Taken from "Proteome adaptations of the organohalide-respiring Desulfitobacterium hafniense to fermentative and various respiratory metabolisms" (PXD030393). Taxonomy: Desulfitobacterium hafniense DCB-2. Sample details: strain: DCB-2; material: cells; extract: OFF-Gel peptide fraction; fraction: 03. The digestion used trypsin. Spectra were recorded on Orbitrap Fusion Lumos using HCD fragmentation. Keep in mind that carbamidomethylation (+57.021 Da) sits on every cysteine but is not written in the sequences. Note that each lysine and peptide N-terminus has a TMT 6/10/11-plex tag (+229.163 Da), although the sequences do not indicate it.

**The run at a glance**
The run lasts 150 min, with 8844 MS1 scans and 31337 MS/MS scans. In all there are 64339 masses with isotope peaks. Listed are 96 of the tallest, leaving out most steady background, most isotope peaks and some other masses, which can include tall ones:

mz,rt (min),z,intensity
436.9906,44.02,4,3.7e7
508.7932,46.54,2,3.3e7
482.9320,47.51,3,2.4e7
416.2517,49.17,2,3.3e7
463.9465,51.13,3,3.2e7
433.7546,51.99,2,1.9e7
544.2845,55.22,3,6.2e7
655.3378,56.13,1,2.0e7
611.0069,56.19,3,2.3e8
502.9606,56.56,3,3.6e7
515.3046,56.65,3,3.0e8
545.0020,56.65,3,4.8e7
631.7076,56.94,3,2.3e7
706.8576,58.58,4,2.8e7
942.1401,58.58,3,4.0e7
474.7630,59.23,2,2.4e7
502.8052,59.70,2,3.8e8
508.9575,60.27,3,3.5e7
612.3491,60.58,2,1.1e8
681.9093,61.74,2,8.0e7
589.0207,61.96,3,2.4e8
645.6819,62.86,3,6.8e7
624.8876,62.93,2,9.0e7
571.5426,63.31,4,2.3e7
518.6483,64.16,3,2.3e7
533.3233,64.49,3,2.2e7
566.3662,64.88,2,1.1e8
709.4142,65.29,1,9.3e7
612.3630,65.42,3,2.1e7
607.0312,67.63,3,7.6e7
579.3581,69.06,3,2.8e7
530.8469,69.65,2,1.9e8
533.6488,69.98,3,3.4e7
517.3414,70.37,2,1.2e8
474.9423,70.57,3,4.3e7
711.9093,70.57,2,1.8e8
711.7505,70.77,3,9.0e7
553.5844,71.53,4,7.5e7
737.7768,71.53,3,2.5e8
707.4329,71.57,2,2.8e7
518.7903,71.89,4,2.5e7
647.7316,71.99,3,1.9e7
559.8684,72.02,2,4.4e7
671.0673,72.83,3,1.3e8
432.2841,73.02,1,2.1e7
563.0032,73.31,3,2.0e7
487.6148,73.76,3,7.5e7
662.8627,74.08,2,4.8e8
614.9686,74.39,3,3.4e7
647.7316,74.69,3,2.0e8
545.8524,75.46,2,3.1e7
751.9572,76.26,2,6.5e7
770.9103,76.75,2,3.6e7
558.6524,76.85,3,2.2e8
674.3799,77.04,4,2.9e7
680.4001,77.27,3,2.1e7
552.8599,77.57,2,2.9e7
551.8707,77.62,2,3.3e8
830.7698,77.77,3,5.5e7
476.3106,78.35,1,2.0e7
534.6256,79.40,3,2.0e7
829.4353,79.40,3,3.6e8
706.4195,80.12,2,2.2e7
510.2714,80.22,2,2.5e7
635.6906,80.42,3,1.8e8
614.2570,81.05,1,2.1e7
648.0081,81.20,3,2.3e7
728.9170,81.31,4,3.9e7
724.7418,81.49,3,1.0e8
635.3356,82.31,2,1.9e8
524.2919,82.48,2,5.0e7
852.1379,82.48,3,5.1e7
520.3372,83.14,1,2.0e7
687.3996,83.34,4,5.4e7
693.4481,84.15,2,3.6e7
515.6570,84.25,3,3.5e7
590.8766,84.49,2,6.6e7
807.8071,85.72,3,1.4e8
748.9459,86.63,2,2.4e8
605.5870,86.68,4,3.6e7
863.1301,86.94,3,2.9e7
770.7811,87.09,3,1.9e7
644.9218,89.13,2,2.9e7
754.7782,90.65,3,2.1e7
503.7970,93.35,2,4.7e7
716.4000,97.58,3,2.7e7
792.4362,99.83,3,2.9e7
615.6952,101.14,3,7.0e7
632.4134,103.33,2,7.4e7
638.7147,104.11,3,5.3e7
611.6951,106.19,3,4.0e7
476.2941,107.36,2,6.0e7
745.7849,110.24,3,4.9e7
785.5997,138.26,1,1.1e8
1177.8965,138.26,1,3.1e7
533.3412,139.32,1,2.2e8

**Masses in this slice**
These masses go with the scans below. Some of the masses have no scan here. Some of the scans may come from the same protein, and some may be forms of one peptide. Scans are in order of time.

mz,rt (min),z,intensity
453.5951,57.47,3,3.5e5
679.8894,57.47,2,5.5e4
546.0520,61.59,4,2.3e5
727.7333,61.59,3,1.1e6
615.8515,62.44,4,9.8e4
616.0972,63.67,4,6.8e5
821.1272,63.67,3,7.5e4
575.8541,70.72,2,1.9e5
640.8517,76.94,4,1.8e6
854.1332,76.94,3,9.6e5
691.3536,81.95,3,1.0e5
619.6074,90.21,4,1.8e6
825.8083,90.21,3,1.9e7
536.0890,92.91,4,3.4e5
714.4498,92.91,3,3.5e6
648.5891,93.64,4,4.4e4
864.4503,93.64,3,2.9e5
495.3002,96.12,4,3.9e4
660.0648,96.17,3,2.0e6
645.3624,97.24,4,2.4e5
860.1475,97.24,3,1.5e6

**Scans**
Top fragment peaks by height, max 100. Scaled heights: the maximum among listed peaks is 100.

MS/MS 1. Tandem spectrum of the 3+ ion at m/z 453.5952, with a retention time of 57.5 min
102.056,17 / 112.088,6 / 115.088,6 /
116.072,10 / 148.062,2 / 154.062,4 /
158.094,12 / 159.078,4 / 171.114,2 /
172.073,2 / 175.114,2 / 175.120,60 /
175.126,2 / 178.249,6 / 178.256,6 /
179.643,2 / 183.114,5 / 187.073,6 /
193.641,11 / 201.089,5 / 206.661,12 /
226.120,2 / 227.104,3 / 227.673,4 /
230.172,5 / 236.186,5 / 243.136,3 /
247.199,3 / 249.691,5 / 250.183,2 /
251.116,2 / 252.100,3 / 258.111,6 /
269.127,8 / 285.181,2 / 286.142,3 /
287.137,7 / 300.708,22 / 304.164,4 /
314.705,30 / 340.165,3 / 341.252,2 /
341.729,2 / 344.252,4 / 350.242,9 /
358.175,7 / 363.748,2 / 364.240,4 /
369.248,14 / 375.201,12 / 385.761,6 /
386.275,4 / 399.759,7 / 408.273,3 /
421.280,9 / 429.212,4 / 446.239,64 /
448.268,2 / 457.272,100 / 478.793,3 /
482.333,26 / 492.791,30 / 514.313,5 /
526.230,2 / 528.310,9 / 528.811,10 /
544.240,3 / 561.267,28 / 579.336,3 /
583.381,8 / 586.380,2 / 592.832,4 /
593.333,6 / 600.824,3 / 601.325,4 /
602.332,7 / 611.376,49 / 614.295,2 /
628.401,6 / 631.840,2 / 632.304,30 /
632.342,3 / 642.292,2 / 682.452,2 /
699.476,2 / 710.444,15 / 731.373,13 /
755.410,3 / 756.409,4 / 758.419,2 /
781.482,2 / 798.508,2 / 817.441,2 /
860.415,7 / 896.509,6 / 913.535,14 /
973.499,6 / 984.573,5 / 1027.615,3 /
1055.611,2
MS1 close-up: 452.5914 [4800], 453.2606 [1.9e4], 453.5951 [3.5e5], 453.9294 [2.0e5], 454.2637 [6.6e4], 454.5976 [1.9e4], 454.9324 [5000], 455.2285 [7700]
Assignments: y1 = 175.12, y2 = 304.16, y3 = 375.20, y4 = 446.24, y5 = 561.27, y6 = 632.30, y7 = 731.37, y8 = 860.42, y9 = 973.50, b1 = 386.28, b1++ = 193.64, b2++ = 250.18, b3 = 628.40, b3++ = 314.71, b4++ = 364.24, b5 = 798.51, b5++ = 399.76, b6 = 913.54, b6++ = 457.27, b7 = 984.57, b7++ = 492.79, b8 = 1055.61, b8++ = 528.31, b9++ = 592.83, y1-NH3 = 158.09, y2-NH3 = 287.14, y3-NH3 = 358.18, y4-NH3 = 429.21, y5-NH3 = 544.24, y6-H2O = 614.30, b2-NH3 = 482.33, b3-NH3 = 611.38, b4-NH3 = 710.44, b5-NH3 = 781.48, b6-NH3 = 896.51, b6-H2O++ = 448.27, a8 = 1027.62, int AD-CO = 159.08, int VA = 171.11, int AD = 187.07, int AE = 201.09, int IE = 243.14, int ADA = 258.11, int VAD = 286.14, imm. E = 102.06, imm. R-NH3 = 112.09, cleaved tag = 230.17, b8++ isotope = 528.81
Top candidate: RIEVADAAER
P(correct): 99%
Runners-up: none in contention

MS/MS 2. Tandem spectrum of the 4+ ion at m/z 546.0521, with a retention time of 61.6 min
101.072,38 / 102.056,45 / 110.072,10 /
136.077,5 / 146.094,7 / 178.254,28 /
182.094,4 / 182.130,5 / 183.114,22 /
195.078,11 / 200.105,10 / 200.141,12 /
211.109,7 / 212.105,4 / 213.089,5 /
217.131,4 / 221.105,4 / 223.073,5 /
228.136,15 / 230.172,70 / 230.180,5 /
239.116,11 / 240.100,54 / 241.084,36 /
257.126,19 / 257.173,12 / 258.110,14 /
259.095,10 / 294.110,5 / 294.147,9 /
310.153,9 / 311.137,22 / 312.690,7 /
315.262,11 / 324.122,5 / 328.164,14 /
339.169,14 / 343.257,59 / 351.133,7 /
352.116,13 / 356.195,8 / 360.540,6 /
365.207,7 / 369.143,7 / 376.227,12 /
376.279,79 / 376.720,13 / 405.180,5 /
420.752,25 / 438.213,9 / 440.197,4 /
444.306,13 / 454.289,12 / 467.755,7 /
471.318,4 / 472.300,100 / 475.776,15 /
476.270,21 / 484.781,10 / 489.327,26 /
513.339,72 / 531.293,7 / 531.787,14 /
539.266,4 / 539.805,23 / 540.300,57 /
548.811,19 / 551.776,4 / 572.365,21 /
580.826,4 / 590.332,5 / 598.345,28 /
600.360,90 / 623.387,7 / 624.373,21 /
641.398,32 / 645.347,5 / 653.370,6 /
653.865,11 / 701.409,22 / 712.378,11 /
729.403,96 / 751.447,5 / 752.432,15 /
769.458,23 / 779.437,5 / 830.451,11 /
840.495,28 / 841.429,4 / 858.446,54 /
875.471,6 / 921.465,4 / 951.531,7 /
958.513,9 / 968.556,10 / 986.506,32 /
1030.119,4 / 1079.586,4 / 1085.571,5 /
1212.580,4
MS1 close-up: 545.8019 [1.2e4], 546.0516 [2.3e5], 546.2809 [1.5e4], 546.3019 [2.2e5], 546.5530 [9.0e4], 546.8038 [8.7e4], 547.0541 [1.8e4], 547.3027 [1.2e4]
Assignments: y1 = 376.28, y2 = 513.34, y2++ = 257.17, y3 = 641.40, y4 = 769.46, y5 = 840.50, y5++ = 420.75, y6 = 968.56, y6++ = 484.78, y7++ = 548.81, y8++ = 598.35, b1 = 343.26, b2 = 472.30, b3 = 600.36, b4 = 729.40, b5 = 858.45, b6 = 986.51, b7 = 1085.57, y3-H2O = 623.39, y3-NH3 = 624.37, y3-NH3++ = 312.69, y4-H2O = 751.45, y4-NH3 = 752.43, y4-NH3++ = 376.72, y6-NH3 = 951.53, y6-NH3++ = 476.27, y7-NH3 = 1079.59, y7-NH3++ = 540.30, y9-NH3++ = 653.87, b2-H2O = 454.29, b4-NH3 = 712.38, b5-NH3 = 841.43, a1 = 315.26, a2 = 444.31, a3 = 572.37, a4 = 701.41, a5 = 830.45, a6 = 958.51, int QA = 200.11, int QV-CO = 200.14, int QV = 228.14, int EQ-H2O = 240.10, int EE-H2O = 241.08, int QQ = 257.13, int EQ = 258.11, int EE = 259.10, int QQA = 328.16, int QVQ = 356.20, imm. Q = 101.07, imm. E = 102.06, imm. H = 110.07, cleaved tag = 230.17
Top candidate: LEQEEQVQQAQQHK
P(correct): 99%
Runners-up: none in contention

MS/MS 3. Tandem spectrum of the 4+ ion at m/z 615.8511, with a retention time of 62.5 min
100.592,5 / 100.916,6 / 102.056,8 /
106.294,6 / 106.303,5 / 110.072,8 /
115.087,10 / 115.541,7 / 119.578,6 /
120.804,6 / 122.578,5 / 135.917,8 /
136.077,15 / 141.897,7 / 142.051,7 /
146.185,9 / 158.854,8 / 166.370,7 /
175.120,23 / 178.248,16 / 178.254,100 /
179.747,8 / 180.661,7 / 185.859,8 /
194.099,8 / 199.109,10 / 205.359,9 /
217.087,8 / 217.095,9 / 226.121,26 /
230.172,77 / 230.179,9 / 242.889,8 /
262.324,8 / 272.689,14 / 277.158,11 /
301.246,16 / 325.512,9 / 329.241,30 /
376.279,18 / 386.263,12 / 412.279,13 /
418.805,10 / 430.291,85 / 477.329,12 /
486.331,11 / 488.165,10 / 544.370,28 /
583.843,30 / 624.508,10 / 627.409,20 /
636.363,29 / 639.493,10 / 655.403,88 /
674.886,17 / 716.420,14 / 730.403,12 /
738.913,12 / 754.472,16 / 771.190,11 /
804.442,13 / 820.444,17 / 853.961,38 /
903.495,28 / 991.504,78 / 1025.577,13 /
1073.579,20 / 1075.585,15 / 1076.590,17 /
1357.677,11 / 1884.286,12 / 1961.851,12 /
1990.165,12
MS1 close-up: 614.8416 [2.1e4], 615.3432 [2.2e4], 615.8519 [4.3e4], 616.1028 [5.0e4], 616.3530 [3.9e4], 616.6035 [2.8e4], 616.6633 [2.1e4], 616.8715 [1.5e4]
Assignments: y1 = 175.12, y5 = 636.36, y8 = 991.50, y9++ = 674.89, y10++ = 738.91, y12++ = 853.96, y13++ = 903.50, b1 = 329.24, b2 = 430.29, b4 = 655.40, b5 = 754.47, b14++ = 1025.58, y10-NH3++ = 730.40, b2-H2O = 412.28, a1 = 301.25, a4 = 627.41, int TEQK = 716.42, imm. E = 102.06, imm. H = 110.07, cleaved tag = 230.17
Top candidate: VTPQVTEQKPEEPQHVR
P(correct): 99%
Runners-up: none in contention

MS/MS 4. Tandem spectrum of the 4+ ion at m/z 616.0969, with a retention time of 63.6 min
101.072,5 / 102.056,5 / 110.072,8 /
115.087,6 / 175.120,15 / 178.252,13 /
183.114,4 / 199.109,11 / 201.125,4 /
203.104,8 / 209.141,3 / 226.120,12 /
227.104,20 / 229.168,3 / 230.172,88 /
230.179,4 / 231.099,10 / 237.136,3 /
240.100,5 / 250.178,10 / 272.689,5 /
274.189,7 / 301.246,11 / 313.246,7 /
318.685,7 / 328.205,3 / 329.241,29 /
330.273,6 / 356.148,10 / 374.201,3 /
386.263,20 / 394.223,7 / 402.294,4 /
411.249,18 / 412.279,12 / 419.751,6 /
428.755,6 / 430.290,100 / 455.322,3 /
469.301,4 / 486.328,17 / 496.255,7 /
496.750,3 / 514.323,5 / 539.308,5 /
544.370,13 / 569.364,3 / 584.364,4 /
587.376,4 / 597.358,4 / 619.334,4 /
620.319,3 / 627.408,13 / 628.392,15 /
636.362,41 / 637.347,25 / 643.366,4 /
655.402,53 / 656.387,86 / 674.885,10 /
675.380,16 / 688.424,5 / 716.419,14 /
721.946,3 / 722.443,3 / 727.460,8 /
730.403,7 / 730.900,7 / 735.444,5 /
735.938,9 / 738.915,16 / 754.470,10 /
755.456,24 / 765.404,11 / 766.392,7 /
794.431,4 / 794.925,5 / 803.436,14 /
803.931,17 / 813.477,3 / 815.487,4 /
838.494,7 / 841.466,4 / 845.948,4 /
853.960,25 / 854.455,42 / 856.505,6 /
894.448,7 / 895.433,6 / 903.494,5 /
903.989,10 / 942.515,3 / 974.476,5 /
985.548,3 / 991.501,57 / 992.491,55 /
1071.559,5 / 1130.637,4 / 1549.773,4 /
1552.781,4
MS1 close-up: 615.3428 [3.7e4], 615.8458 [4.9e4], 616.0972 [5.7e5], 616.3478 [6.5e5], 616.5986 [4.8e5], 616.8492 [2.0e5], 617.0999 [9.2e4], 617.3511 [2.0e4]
Against scan 3, the neutral mass is about 0.98 Da heavier. Shared peaks include scan 3's b2, y1, y5, y8, y9++, y10++, y12++ and y13++. Shifted by that mass: scan 3's b4 to 656.39, b5 to 755.46.
Assignments: y1 = 175.12, y2 = 274.19, y3 = 411.25, y4 = 539.31, y5 = 636.36, y5++ = 318.69, y6 = 765.40, y7 = 894.45, y8 = 991.50, y8++ = 496.26, y9++ = 674.89, y10++ = 738.92, y11++ = 803.44, y12++ = 853.96, y13++ = 903.49, b1 = 329.24, b2 = 430.29, b4 = 656.39, b5 = 755.46, b6 = 856.51, b7 = 985.55, b9++ = 735.94, y3-NH3 = 394.22, y5-NH3 = 619.33, y6-H2O++ = 374.20, y8-NH3 = 974.48, y10-NH3++ = 730.40, y11-H2O++ = 794.43, y11-NH3++ = 794.93, b2-H2O = 412.28, b6-H2O = 838.49, a1 = 301.25, a2 = 402.29, a4 = 628.39, a5 = 727.46, int VT-H2O = 183.11, int TP = 199.11, int VT = 201.13, int TE-CO = 203.10, int HV-CO = 209.14, int PQ = 226.12, int PQ(deam) = 227.10, int TE = 231.10, int HV = 237.14, int PEE = 356.15, int KP = 455.32, int QK = 486.33, int KPE = 584.36, int TEQK = 716.42, imm. Q = 101.07, imm. E = 102.06, imm. H = 110.07, cleaved tag = 230.17, y9++ isotope = 675.38, y10-NH3++ isotope = 730.90, y11++ isotope = 803.93, y12++ isotope = 854.46, y13++ isotope = 903.99
Top candidate: VTPQ(deam)VTEQKPEEPQHVR
P(correct): 85%
Runners-up: none in contention

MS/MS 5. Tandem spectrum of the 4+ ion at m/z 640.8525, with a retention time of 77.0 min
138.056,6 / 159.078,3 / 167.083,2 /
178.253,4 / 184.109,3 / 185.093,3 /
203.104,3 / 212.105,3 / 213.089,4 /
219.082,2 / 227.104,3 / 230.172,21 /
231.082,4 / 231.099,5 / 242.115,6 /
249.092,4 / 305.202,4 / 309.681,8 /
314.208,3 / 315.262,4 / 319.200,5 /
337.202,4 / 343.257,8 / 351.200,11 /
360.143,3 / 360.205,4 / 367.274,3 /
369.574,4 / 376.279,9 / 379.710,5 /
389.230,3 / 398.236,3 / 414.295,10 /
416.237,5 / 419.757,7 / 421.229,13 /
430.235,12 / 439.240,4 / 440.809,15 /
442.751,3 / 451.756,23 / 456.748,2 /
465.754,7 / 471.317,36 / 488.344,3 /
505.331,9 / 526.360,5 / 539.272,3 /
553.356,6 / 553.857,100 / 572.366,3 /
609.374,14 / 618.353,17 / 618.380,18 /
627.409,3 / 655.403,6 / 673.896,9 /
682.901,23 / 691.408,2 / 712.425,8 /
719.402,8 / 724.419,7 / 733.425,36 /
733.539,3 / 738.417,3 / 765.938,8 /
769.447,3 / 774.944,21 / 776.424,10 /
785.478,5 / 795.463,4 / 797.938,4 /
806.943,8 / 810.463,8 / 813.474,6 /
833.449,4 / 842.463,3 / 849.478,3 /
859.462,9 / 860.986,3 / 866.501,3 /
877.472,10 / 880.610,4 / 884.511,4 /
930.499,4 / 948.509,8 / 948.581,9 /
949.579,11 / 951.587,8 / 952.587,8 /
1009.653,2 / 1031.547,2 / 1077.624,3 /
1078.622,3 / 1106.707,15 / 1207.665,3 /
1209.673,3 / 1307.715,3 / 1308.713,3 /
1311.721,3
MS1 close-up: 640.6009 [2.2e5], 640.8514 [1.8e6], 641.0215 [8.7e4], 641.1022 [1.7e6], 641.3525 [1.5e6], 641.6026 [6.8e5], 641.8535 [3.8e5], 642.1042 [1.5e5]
Assignments: y1 = 376.28, y2 = 733.54, y2++ = 367.27, y3 = 880.61, y3++ = 440.81, y4 = 1009.65, y4++ = 505.33, y5 = 1106.71, y5++ = 553.86, y5+++ = 369.57, y6++ = 618.38, y7++ = 682.90, y8++ = 733.43, y9++ = 806.94, y10++ = 842.46, b1 = 343.26, b2 = 414.30, b3 = 471.32, b4 = 618.35, b5 = 719.40, b6 = 776.42, b7 = 877.47, b8 = 948.51, y6-H2O++ = 609.37, y7-H2O++ = 673.90, y8-H2O++ = 724.42, y9-CH4SO++ = 774.94, y9-H2O++ = 797.94, y10-CH4SO++ = 810.46, y10-H2O++ = 833.45, b5-CH4SO = 655.40, b6-CH4SO = 712.43, b7-CH4SO = 813.47, b7-H2O = 859.46, b8-CH4SO = 884.51, b8-H2O = 930.50, b9-CH4SO = 1031.55, a1 = 315.26, a5 = 691.41, a7 = 849.48, int TG = 159.08, int TE-CO = 203.10, int TE-H2O = 213.09, int AM(ox) = 219.08, int EP = 227.10, int M(ox)T-H2O = 231.08, int TE = 231.10, int M(ox)T = 249.09, int TEE = 360.14, cleaved tag = 230.17
Top candidate: LAGM(ox)TGTAM(ox)TEEPEFKK
P(correct): 99%
Runners-up: none in contention

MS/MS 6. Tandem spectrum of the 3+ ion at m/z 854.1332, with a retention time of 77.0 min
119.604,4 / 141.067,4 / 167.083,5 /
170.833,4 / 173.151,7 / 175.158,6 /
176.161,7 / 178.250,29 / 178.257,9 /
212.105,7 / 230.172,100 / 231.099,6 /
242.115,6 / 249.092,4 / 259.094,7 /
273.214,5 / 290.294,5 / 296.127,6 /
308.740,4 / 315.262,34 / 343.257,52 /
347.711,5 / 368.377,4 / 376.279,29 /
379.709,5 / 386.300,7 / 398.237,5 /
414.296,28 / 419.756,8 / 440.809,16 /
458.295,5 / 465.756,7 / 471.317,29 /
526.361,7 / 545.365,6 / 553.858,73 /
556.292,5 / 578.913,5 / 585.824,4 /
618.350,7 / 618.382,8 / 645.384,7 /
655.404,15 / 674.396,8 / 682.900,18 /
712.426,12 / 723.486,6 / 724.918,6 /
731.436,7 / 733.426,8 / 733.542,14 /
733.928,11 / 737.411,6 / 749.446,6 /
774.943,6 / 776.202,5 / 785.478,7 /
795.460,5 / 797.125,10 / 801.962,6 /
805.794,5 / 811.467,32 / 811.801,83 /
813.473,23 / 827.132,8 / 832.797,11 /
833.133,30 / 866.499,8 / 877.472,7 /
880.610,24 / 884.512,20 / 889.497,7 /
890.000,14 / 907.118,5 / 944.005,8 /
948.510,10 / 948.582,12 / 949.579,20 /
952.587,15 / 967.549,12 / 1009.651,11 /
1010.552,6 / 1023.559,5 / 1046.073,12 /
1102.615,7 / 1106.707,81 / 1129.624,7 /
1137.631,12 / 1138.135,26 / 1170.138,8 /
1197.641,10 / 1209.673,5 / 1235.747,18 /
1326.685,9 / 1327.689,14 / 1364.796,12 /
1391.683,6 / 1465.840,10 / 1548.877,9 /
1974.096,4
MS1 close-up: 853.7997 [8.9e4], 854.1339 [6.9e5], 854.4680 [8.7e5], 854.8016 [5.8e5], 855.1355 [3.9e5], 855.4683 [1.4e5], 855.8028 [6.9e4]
The same neutral mass as scan 5, in a different charge state and at about the same time. The peaks in common include scan 5's y3, y3++, y4, y5, y5++, y6++, y7++ and y8++.
Assignments: y1 = 376.28, y2 = 733.54, y3 = 880.61, y3++ = 440.81, y4 = 1009.65, y5 = 1106.71, y5++ = 553.86, y6 = 1235.75, y6++ = 618.38, y7 = 1364.80, y7++ = 682.90, y8 = 1465.84, y8++ = 733.43, b1 = 343.26, b2 = 414.30, b3 = 471.32, b4 = 618.35, b7 = 877.47, b8 = 948.51, y8-NH3++ = 724.92, y9-CH4SO = 1548.88, b5-CH4SO = 655.40, b6-CH4SO = 712.43, b7-CH4SO = 813.47, b8-CH4SO = 884.51, a1 = 315.26, a2 = 386.30, p-CH4SO+++ = 832.80, int PEFK = 731.44, cleaved tag = 230.17, y8++ isotope = 733.93, p-CH4SO+++ isotope = 833.13
Top candidate: LAGM(ox)TGTAM(ox)TEEPEFKK
P(correct): 99%
Runners-up: none in contention

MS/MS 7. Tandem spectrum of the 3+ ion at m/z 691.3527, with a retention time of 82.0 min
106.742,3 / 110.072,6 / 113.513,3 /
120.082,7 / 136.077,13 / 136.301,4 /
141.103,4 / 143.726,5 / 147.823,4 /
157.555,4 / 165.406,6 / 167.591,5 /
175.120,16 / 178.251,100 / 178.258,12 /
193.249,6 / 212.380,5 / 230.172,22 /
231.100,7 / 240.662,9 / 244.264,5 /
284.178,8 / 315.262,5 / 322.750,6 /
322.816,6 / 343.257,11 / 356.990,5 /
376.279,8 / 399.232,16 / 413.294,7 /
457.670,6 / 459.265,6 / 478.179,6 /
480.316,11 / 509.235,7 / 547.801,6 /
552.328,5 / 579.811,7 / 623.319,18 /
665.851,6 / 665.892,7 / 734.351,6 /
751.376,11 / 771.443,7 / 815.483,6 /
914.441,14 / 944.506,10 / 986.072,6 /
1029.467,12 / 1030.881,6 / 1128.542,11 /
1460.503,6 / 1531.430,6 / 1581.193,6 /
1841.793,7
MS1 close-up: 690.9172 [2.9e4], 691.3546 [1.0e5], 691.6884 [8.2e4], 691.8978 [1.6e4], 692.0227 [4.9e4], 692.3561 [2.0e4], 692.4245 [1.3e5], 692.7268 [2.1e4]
Assignments: y1 = 175.12, y5 = 623.32, y6 = 751.38, y7 = 914.44, y8 = 1029.47, y9 = 1128.54, b1 = 343.26, b2 = 480.32, b2++ = 240.66, b3++ = 284.18, b6 = 944.51, b8++ = 579.81, y6-NH3 = 734.35, b5-H2O++ = 399.23, a1 = 315.26, imm. H = 110.07, imm. F = 120.08, imm. Y = 136.08, cleaved tag = 230.17
Top candidate: IHSFTEVDYQGVYER
P(correct): 99%
Runners-up: none in contention

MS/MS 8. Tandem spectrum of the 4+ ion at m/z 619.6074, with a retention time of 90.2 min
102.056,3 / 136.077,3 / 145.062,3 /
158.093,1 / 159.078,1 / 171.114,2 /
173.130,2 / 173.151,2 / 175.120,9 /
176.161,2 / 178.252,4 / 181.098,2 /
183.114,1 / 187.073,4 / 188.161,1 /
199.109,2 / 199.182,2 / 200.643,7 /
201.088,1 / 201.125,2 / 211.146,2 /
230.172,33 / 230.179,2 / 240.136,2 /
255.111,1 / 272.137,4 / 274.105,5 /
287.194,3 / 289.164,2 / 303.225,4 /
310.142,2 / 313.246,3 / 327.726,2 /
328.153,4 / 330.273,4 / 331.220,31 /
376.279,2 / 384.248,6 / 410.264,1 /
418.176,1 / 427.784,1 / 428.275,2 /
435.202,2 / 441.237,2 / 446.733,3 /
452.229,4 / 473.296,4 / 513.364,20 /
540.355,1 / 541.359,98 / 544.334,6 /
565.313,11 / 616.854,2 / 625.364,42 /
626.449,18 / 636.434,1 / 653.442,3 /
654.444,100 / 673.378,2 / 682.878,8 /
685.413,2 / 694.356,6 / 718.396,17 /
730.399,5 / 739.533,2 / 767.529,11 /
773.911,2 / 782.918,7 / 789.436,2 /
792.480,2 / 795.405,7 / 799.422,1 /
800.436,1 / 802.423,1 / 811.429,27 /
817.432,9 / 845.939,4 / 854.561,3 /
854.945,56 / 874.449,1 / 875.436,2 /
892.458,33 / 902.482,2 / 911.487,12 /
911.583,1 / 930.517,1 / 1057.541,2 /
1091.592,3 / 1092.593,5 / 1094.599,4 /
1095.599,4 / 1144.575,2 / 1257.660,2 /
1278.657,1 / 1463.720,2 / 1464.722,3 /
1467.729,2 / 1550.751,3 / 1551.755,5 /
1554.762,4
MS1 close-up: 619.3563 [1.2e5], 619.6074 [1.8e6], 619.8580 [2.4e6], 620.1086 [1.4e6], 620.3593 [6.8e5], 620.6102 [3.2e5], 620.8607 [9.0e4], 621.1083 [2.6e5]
Assignments: y1 = 175.12, y2 = 289.16, y3 = 452.23, y4 = 565.31, y5 = 694.36, y6 = 795.41, y7 = 892.46, y7++ = 446.73, y8++ = 625.36, y9++ = 682.88, y10++ = 718.40, y11++ = 782.92, y12++ = 811.43, y13++ = 854.95, y14++ = 911.49, b1 = 331.22, b2 = 428.28, b3 = 541.36, b4 = 654.44, b5 = 767.53, b6 = 854.56, b7 = 911.58, b11++ = 792.48, y1-NH3 = 158.09, y2-NH3 = 272.14, y3-NH3 = 435.20, y7-H2O = 874.45, y7-NH3 = 875.44, y8-NH3++ = 616.85, y11-H2O++ = 773.91, y12-H2O++ = 802.42, y13-H2O++ = 845.94, y14-H2O++ = 902.48, b2-H2O = 410.26, b4-H2O = 636.43, a1 = 303.23, a3 = 513.36, a4 = 626.45, a5 = 739.53, int SG = 145.06, int GE-CO = 159.08, int PT-CO = 171.11, int IS-CO = 173.13, int PT-H2O = 181.10, int IS-H2O = 183.11, int GE = 187.07, int PT = 199.11, int EA = 201.09, int IS = 201.13, int PL = 211.15, int SGE = 274.11, int PTE-H2O = 310.14, int PTE = 328.15, int PTEL = 441.24, int DK = 473.30, int ADK = 544.33, int EADK = 673.38, int KPTE = 685.41, imm. E = 102.06, imm. Y = 136.08, cleaved tag = 230.17
Top candidate: TPLIISGEADKPTELYNR
P(correct): 99%
Runners-up: none in contention

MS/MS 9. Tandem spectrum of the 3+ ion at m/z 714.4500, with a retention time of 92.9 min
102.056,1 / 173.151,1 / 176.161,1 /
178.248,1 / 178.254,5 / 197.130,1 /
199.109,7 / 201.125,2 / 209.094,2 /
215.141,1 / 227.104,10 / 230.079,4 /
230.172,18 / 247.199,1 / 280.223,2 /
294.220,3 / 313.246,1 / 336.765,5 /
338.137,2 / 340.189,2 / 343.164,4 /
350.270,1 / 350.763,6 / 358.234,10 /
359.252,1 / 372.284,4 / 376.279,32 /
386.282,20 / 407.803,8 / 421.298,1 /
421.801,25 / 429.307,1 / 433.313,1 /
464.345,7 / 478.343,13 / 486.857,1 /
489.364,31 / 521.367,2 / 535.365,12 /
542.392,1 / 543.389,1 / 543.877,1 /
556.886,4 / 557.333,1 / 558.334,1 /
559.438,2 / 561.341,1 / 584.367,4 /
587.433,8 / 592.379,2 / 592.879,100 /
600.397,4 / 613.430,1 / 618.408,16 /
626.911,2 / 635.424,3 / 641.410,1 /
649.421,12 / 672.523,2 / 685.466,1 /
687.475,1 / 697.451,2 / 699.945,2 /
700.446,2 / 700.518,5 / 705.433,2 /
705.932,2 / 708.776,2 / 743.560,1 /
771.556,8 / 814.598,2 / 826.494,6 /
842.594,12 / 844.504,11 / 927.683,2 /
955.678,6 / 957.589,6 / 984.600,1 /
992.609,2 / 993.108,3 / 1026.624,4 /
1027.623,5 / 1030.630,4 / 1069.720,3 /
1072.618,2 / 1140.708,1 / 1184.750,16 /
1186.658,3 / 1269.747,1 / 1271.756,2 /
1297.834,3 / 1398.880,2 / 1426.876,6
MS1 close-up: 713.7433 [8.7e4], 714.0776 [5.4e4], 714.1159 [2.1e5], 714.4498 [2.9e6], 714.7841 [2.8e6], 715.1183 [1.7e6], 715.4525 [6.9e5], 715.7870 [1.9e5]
Assignments: y1 = 376.28, y2 = 489.36, y3 = 618.41, y4++ = 358.23, y5 = 844.50, y6 = 957.59, y7 = 1072.62, y8 = 1186.66, b1 = 587.43, b1++ = 294.22, b2 = 700.52, b2++ = 350.76, b3 = 771.56, b3++ = 386.28, b4 = 842.59, b4++ = 421.80, b5 = 955.68, b5++ = 478.34, b6 = 1069.72, b6++ = 535.37, b7 = 1184.75, b7++ = 592.88, b8 = 1297.83, b8++ = 649.42, b9 = 1426.88, y1-NH3 = 359.25, y3-H2O = 600.40, y4-H2O = 697.45, y5-H2O = 826.49, b7-NH3++ = 584.37, b9-NH3++ = 705.43, a1 = 559.44, a2 = 672.52, a3 = 743.56, a4 = 814.60, a5 = 927.68, a9 = 1398.88, p-NH3+++ = 708.78, int EP-CO = 199.11, int EP-H2O = 209.09, int EP = 227.10, int ND = 230.08, int LEP = 340.19, int IND = 343.16, imm. E = 102.06, cleaved tag = 230.17, b9-NH3++ isotope = 705.93
Top candidate: KIAAINDLEPEIK
P(correct): 99%
Runners-up: none in contention

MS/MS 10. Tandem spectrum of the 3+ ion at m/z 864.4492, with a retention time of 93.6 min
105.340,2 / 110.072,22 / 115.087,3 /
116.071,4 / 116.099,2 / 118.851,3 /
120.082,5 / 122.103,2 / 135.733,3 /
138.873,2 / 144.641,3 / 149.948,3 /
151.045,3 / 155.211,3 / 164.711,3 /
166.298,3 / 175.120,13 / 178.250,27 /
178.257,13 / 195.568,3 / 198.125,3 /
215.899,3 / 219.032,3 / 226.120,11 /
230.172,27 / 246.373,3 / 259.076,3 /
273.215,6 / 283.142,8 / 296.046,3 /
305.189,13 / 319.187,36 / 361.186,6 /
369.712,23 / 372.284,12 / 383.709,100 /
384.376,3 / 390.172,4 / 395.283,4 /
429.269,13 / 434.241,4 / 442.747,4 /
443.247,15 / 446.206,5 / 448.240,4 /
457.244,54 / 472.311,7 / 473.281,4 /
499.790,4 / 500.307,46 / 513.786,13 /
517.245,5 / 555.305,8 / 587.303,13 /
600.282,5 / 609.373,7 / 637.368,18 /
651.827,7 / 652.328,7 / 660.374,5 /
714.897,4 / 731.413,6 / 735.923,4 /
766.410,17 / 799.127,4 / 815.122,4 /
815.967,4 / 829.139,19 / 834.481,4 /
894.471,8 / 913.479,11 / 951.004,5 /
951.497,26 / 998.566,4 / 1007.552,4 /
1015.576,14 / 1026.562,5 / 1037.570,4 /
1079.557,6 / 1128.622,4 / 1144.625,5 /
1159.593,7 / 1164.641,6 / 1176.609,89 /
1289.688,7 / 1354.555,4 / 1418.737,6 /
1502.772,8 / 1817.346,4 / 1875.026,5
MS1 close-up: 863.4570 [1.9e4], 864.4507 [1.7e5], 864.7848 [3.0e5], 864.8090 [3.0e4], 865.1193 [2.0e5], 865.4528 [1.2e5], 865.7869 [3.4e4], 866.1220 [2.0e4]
Assignments: y1 = 175.12, y3 = 361.19, y6 = 660.37, y7 = 731.41, y8 = 894.47, y9 = 951.50, y10 = 1079.56, y11 = 1176.61, y12 = 1289.69, y13 = 1418.74, b3 = 429.27, b4 = 500.31, b5 = 637.37, b5++ = 319.19, b6 = 766.41, b6++ = 383.71, b7 = 913.48, b7++ = 457.24, b8 = 1026.56, b8++ = 513.79, b9++ = 587.30, b10++ = 651.83, y11-NH3 = 1159.59, b7-H2O++ = 448.24, a1 = 273.22, a4 = 472.31, a5 = 609.37, a8 = 998.57, int PQ-CO = 198.13, int PQ = 226.12, int PQG = 283.14, int IM(ox)E = 390.17, int PQGY = 446.21, int PQGYA = 517.25, imm. H = 110.07, imm. F = 120.08, cleaved tag = 230.17, b10++ isotope = 652.33
Top candidate: AAGAHEFIM(ox)ELPQGYATVVGER
P(correct): 99%
Runners-up: none in contention

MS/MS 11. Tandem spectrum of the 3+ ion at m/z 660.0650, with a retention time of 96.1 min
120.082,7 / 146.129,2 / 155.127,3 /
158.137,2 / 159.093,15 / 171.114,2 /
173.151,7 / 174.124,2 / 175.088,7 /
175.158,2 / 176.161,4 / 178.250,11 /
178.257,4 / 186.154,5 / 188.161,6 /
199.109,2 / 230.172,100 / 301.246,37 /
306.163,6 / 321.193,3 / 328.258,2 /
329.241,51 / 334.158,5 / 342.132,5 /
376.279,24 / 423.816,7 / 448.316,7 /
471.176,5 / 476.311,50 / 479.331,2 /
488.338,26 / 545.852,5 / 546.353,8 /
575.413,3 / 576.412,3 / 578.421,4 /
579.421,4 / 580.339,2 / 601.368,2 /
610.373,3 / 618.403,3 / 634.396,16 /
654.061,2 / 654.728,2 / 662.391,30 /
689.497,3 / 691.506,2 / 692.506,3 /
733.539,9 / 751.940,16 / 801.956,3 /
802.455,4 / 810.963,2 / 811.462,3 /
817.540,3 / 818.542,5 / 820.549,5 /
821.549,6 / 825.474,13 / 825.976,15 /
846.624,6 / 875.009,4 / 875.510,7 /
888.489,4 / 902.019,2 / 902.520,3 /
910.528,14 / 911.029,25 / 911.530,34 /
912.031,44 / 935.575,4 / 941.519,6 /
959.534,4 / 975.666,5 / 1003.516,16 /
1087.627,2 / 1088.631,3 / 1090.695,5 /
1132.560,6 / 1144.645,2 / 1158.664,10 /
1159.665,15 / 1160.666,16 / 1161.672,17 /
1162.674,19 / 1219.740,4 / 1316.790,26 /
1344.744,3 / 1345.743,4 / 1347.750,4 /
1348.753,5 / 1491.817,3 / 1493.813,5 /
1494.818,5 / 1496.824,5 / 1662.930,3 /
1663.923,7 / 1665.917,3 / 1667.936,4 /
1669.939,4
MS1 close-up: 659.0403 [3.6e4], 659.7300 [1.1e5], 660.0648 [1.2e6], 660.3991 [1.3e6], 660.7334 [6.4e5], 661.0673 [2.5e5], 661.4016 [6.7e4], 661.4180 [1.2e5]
Assignments: y1 = 376.28, y2 = 733.54, y3 = 846.62, y3++ = 423.82, y4 = 975.67, y4++ = 488.34, y5 = 1090.70, y5++ = 545.85, y6 = 1219.74, y6++ = 610.37, y7 = 1316.79, y8++ = 751.94, y9++ = 825.47, b1 = 329.24, b2 = 476.31, b3 = 662.39, b5 = 888.49, b6 = 1003.52, b7 = 1132.56, b9++ = 801.96, y4-H2O++ = 479.33, y6-H2O++ = 601.37, a1 = 301.25, a2 = 448.32, a3 = 634.40, p-H2O+++ = 654.06, int FW-CO = 306.16, int FW = 334.16, int PED = 342.13, int PEDE = 471.18, int PEDEIK = 941.52, imm. F = 120.08, imm. W = 159.09, cleaved tag = 230.17, b9++ isotope = 802.46, y9++ isotope = 825.98
Top candidate: VFWPEDEIKK
P(correct): 99%
Runners-up: none in contention

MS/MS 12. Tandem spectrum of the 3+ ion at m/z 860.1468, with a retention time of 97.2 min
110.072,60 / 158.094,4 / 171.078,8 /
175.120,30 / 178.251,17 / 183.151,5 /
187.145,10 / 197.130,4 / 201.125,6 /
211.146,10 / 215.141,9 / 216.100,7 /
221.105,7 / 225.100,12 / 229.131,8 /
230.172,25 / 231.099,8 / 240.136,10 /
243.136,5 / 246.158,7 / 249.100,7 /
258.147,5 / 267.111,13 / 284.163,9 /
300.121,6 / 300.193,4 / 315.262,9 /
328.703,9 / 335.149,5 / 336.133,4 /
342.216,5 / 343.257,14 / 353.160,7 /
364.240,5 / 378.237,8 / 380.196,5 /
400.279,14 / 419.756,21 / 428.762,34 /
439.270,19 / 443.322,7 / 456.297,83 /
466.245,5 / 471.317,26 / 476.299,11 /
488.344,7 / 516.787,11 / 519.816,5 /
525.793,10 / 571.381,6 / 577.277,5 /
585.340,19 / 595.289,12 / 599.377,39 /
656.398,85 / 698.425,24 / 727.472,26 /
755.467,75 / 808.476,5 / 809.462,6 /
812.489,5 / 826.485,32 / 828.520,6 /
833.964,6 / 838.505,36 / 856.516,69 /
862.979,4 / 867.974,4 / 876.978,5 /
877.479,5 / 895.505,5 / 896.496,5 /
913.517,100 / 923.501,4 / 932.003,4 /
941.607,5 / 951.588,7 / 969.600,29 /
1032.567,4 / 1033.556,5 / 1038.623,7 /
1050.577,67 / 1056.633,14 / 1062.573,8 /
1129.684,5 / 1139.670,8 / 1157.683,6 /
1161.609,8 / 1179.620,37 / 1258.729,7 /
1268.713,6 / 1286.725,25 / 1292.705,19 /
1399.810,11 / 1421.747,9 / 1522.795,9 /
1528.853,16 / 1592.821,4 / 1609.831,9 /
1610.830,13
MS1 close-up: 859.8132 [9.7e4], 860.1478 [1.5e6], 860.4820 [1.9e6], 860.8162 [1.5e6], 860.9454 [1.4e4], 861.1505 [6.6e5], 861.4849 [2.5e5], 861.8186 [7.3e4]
Assignments: y1 = 175.12, y2 = 246.16, y4 = 456.30, y5 = 585.34, y6 = 698.43, y7 = 826.49, y8 = 913.52, y9 = 1050.58, y9++ = 525.79, y10 = 1179.62, y11 = 1292.71, y12 = 1421.75, y13 = 1522.80, y14 = 1609.83, b1 = 343.26, b2 = 400.28, b3 = 471.32, b4 = 599.38, b5 = 656.40, b6 = 755.47, b7 = 856.52, b8 = 969.60, b9 = 1056.63, b10 = 1157.68, b11 = 1286.73, b12 = 1399.81, b13 = 1528.85, b15++ = 876.98, y1-NH3 = 158.09, y2-NH3 = 229.13, y3-NH3 = 342.22, y4-NH3 = 439.27, y7-H2O = 808.48, y7-NH3 = 809.46, y8-H2O = 895.51, y8-NH3 = 896.50, y9-H2O = 1032.57, y9-NH3 = 1033.56, y9-H2O++ = 516.79, y10-H2O = 1161.61, b7-H2O = 838.51, b8-H2O = 951.59, b9-H2O = 1038.62, b10-H2O = 1139.67, b11-H2O = 1268.71, b15-H2O++ = 867.97, b16-H2O++ = 932.00, a1 = 315.26, a3 = 443.32, a4 = 571.38, a6 = 727.47, a7 = 828.52, a8 = 941.61, a10 = 1129.68, a11 = 1258.73, int PL-CO = 183.15, int TL-CO = 187.15, int TL-H2O = 197.13, int VT = 201.13, int PL = 211.15, int TL = 215.14, int SQ = 216.10, int HS = 225.10, int TE = 231.10, int GVT-H2O = 240.14, int EL = 243.14, int EH-H2O = 249.10, int GVT = 258.15, int EH = 267.11, int HSQ-H2O = 335.15, int HSQ = 353.16, int LEH = 380.20, int HSQI = 466.25, imm. H = 110.07, cleaved tag = 230.17, b15++ isotope = 877.48, y14 isotope = 1610.83
Top candidate: LGAQGVTLSTELEHSQIEPLAR
P(correct): 99%
Runners-up: none in contention

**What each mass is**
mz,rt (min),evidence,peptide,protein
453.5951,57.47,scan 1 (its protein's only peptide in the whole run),RIEVADAAER,Aminotransferase class IV (B8FVP5) (rests on one peptide)
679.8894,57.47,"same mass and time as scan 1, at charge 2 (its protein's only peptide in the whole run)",RIEVADAAER,Aminotransferase class IV (B8FVP5) (rests on one peptide)
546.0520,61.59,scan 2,LEQEEQVQQAQQHK,Peptidase U32 (B8G0M8)
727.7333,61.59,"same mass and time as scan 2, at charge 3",LEQEEQVQQAQQHK,Peptidase U32 (B8G0M8)
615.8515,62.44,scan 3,VTPQVTEQKPEEPQHVR,secA
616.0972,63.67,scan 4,VTPQ(deam)VTEQKPEEPQHVR,secA
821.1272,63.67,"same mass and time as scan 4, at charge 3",VTPQ(deam)VTEQKPEEPQHVR,secA
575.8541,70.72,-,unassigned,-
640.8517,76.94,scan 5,LAGM(ox)TGTAM(ox)TEEPEFKK,secA
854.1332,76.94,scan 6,LAGM(ox)TGTAM(ox)TEEPEFKK,secA
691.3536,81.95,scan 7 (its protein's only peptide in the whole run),IHSFTEVDYQGVYER,ATP-dependent DNA helicase replicase (B8FST8) (rests on one peptide)
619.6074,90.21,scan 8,TPLIISGEADKPTELYNR,secA
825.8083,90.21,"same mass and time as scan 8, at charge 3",TPLIISGEADKPTELYNR,secA
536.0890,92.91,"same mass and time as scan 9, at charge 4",KIAAINDLEPEIK,secA
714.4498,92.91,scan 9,KIAAINDLEPEIK,secA
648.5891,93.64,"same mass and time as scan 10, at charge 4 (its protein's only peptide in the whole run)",AAGAHEFIM(ox)ELPQGYATVVGER,ABC transporter related (B8G1N4) (rests on one peptide)
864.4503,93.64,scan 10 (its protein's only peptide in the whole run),AAGAHEFIM(ox)ELPQGYATVVGER,ABC transporter related (B8G1N4) (rests on one peptide)
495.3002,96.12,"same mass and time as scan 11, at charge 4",VFWPEDEIKK,"Sulfite reductase, dissimilatory-type alpha subunit (B8G0Q1)"
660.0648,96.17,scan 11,VFWPEDEIKK,"Sulfite reductase, dissimilatory-type alpha subunit (B8G0Q1)"
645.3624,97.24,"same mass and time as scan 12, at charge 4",LGAQGVTLSTELEHSQIEPLAR,Peptidase U32 (B8G0M8)
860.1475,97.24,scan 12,LGAQGVTLSTELEHSQIEPLAR,Peptidase U32 (B8G0M8)

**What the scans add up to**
- Scans 2 and 12: 2 peptides of Peptidase U32 (Dhaf_0229, B8G0M8). These scans cover residues 545-558 and 701-722 of its 872 residues.
- Scans 3, 4, 5, 6, 8 and 9: 4 peptides of Protein translocase subunit SecA (secA, Q24MT3). These scans cover residues 21-33, 218-235, 366-382 and 777-793 of its 834 residues.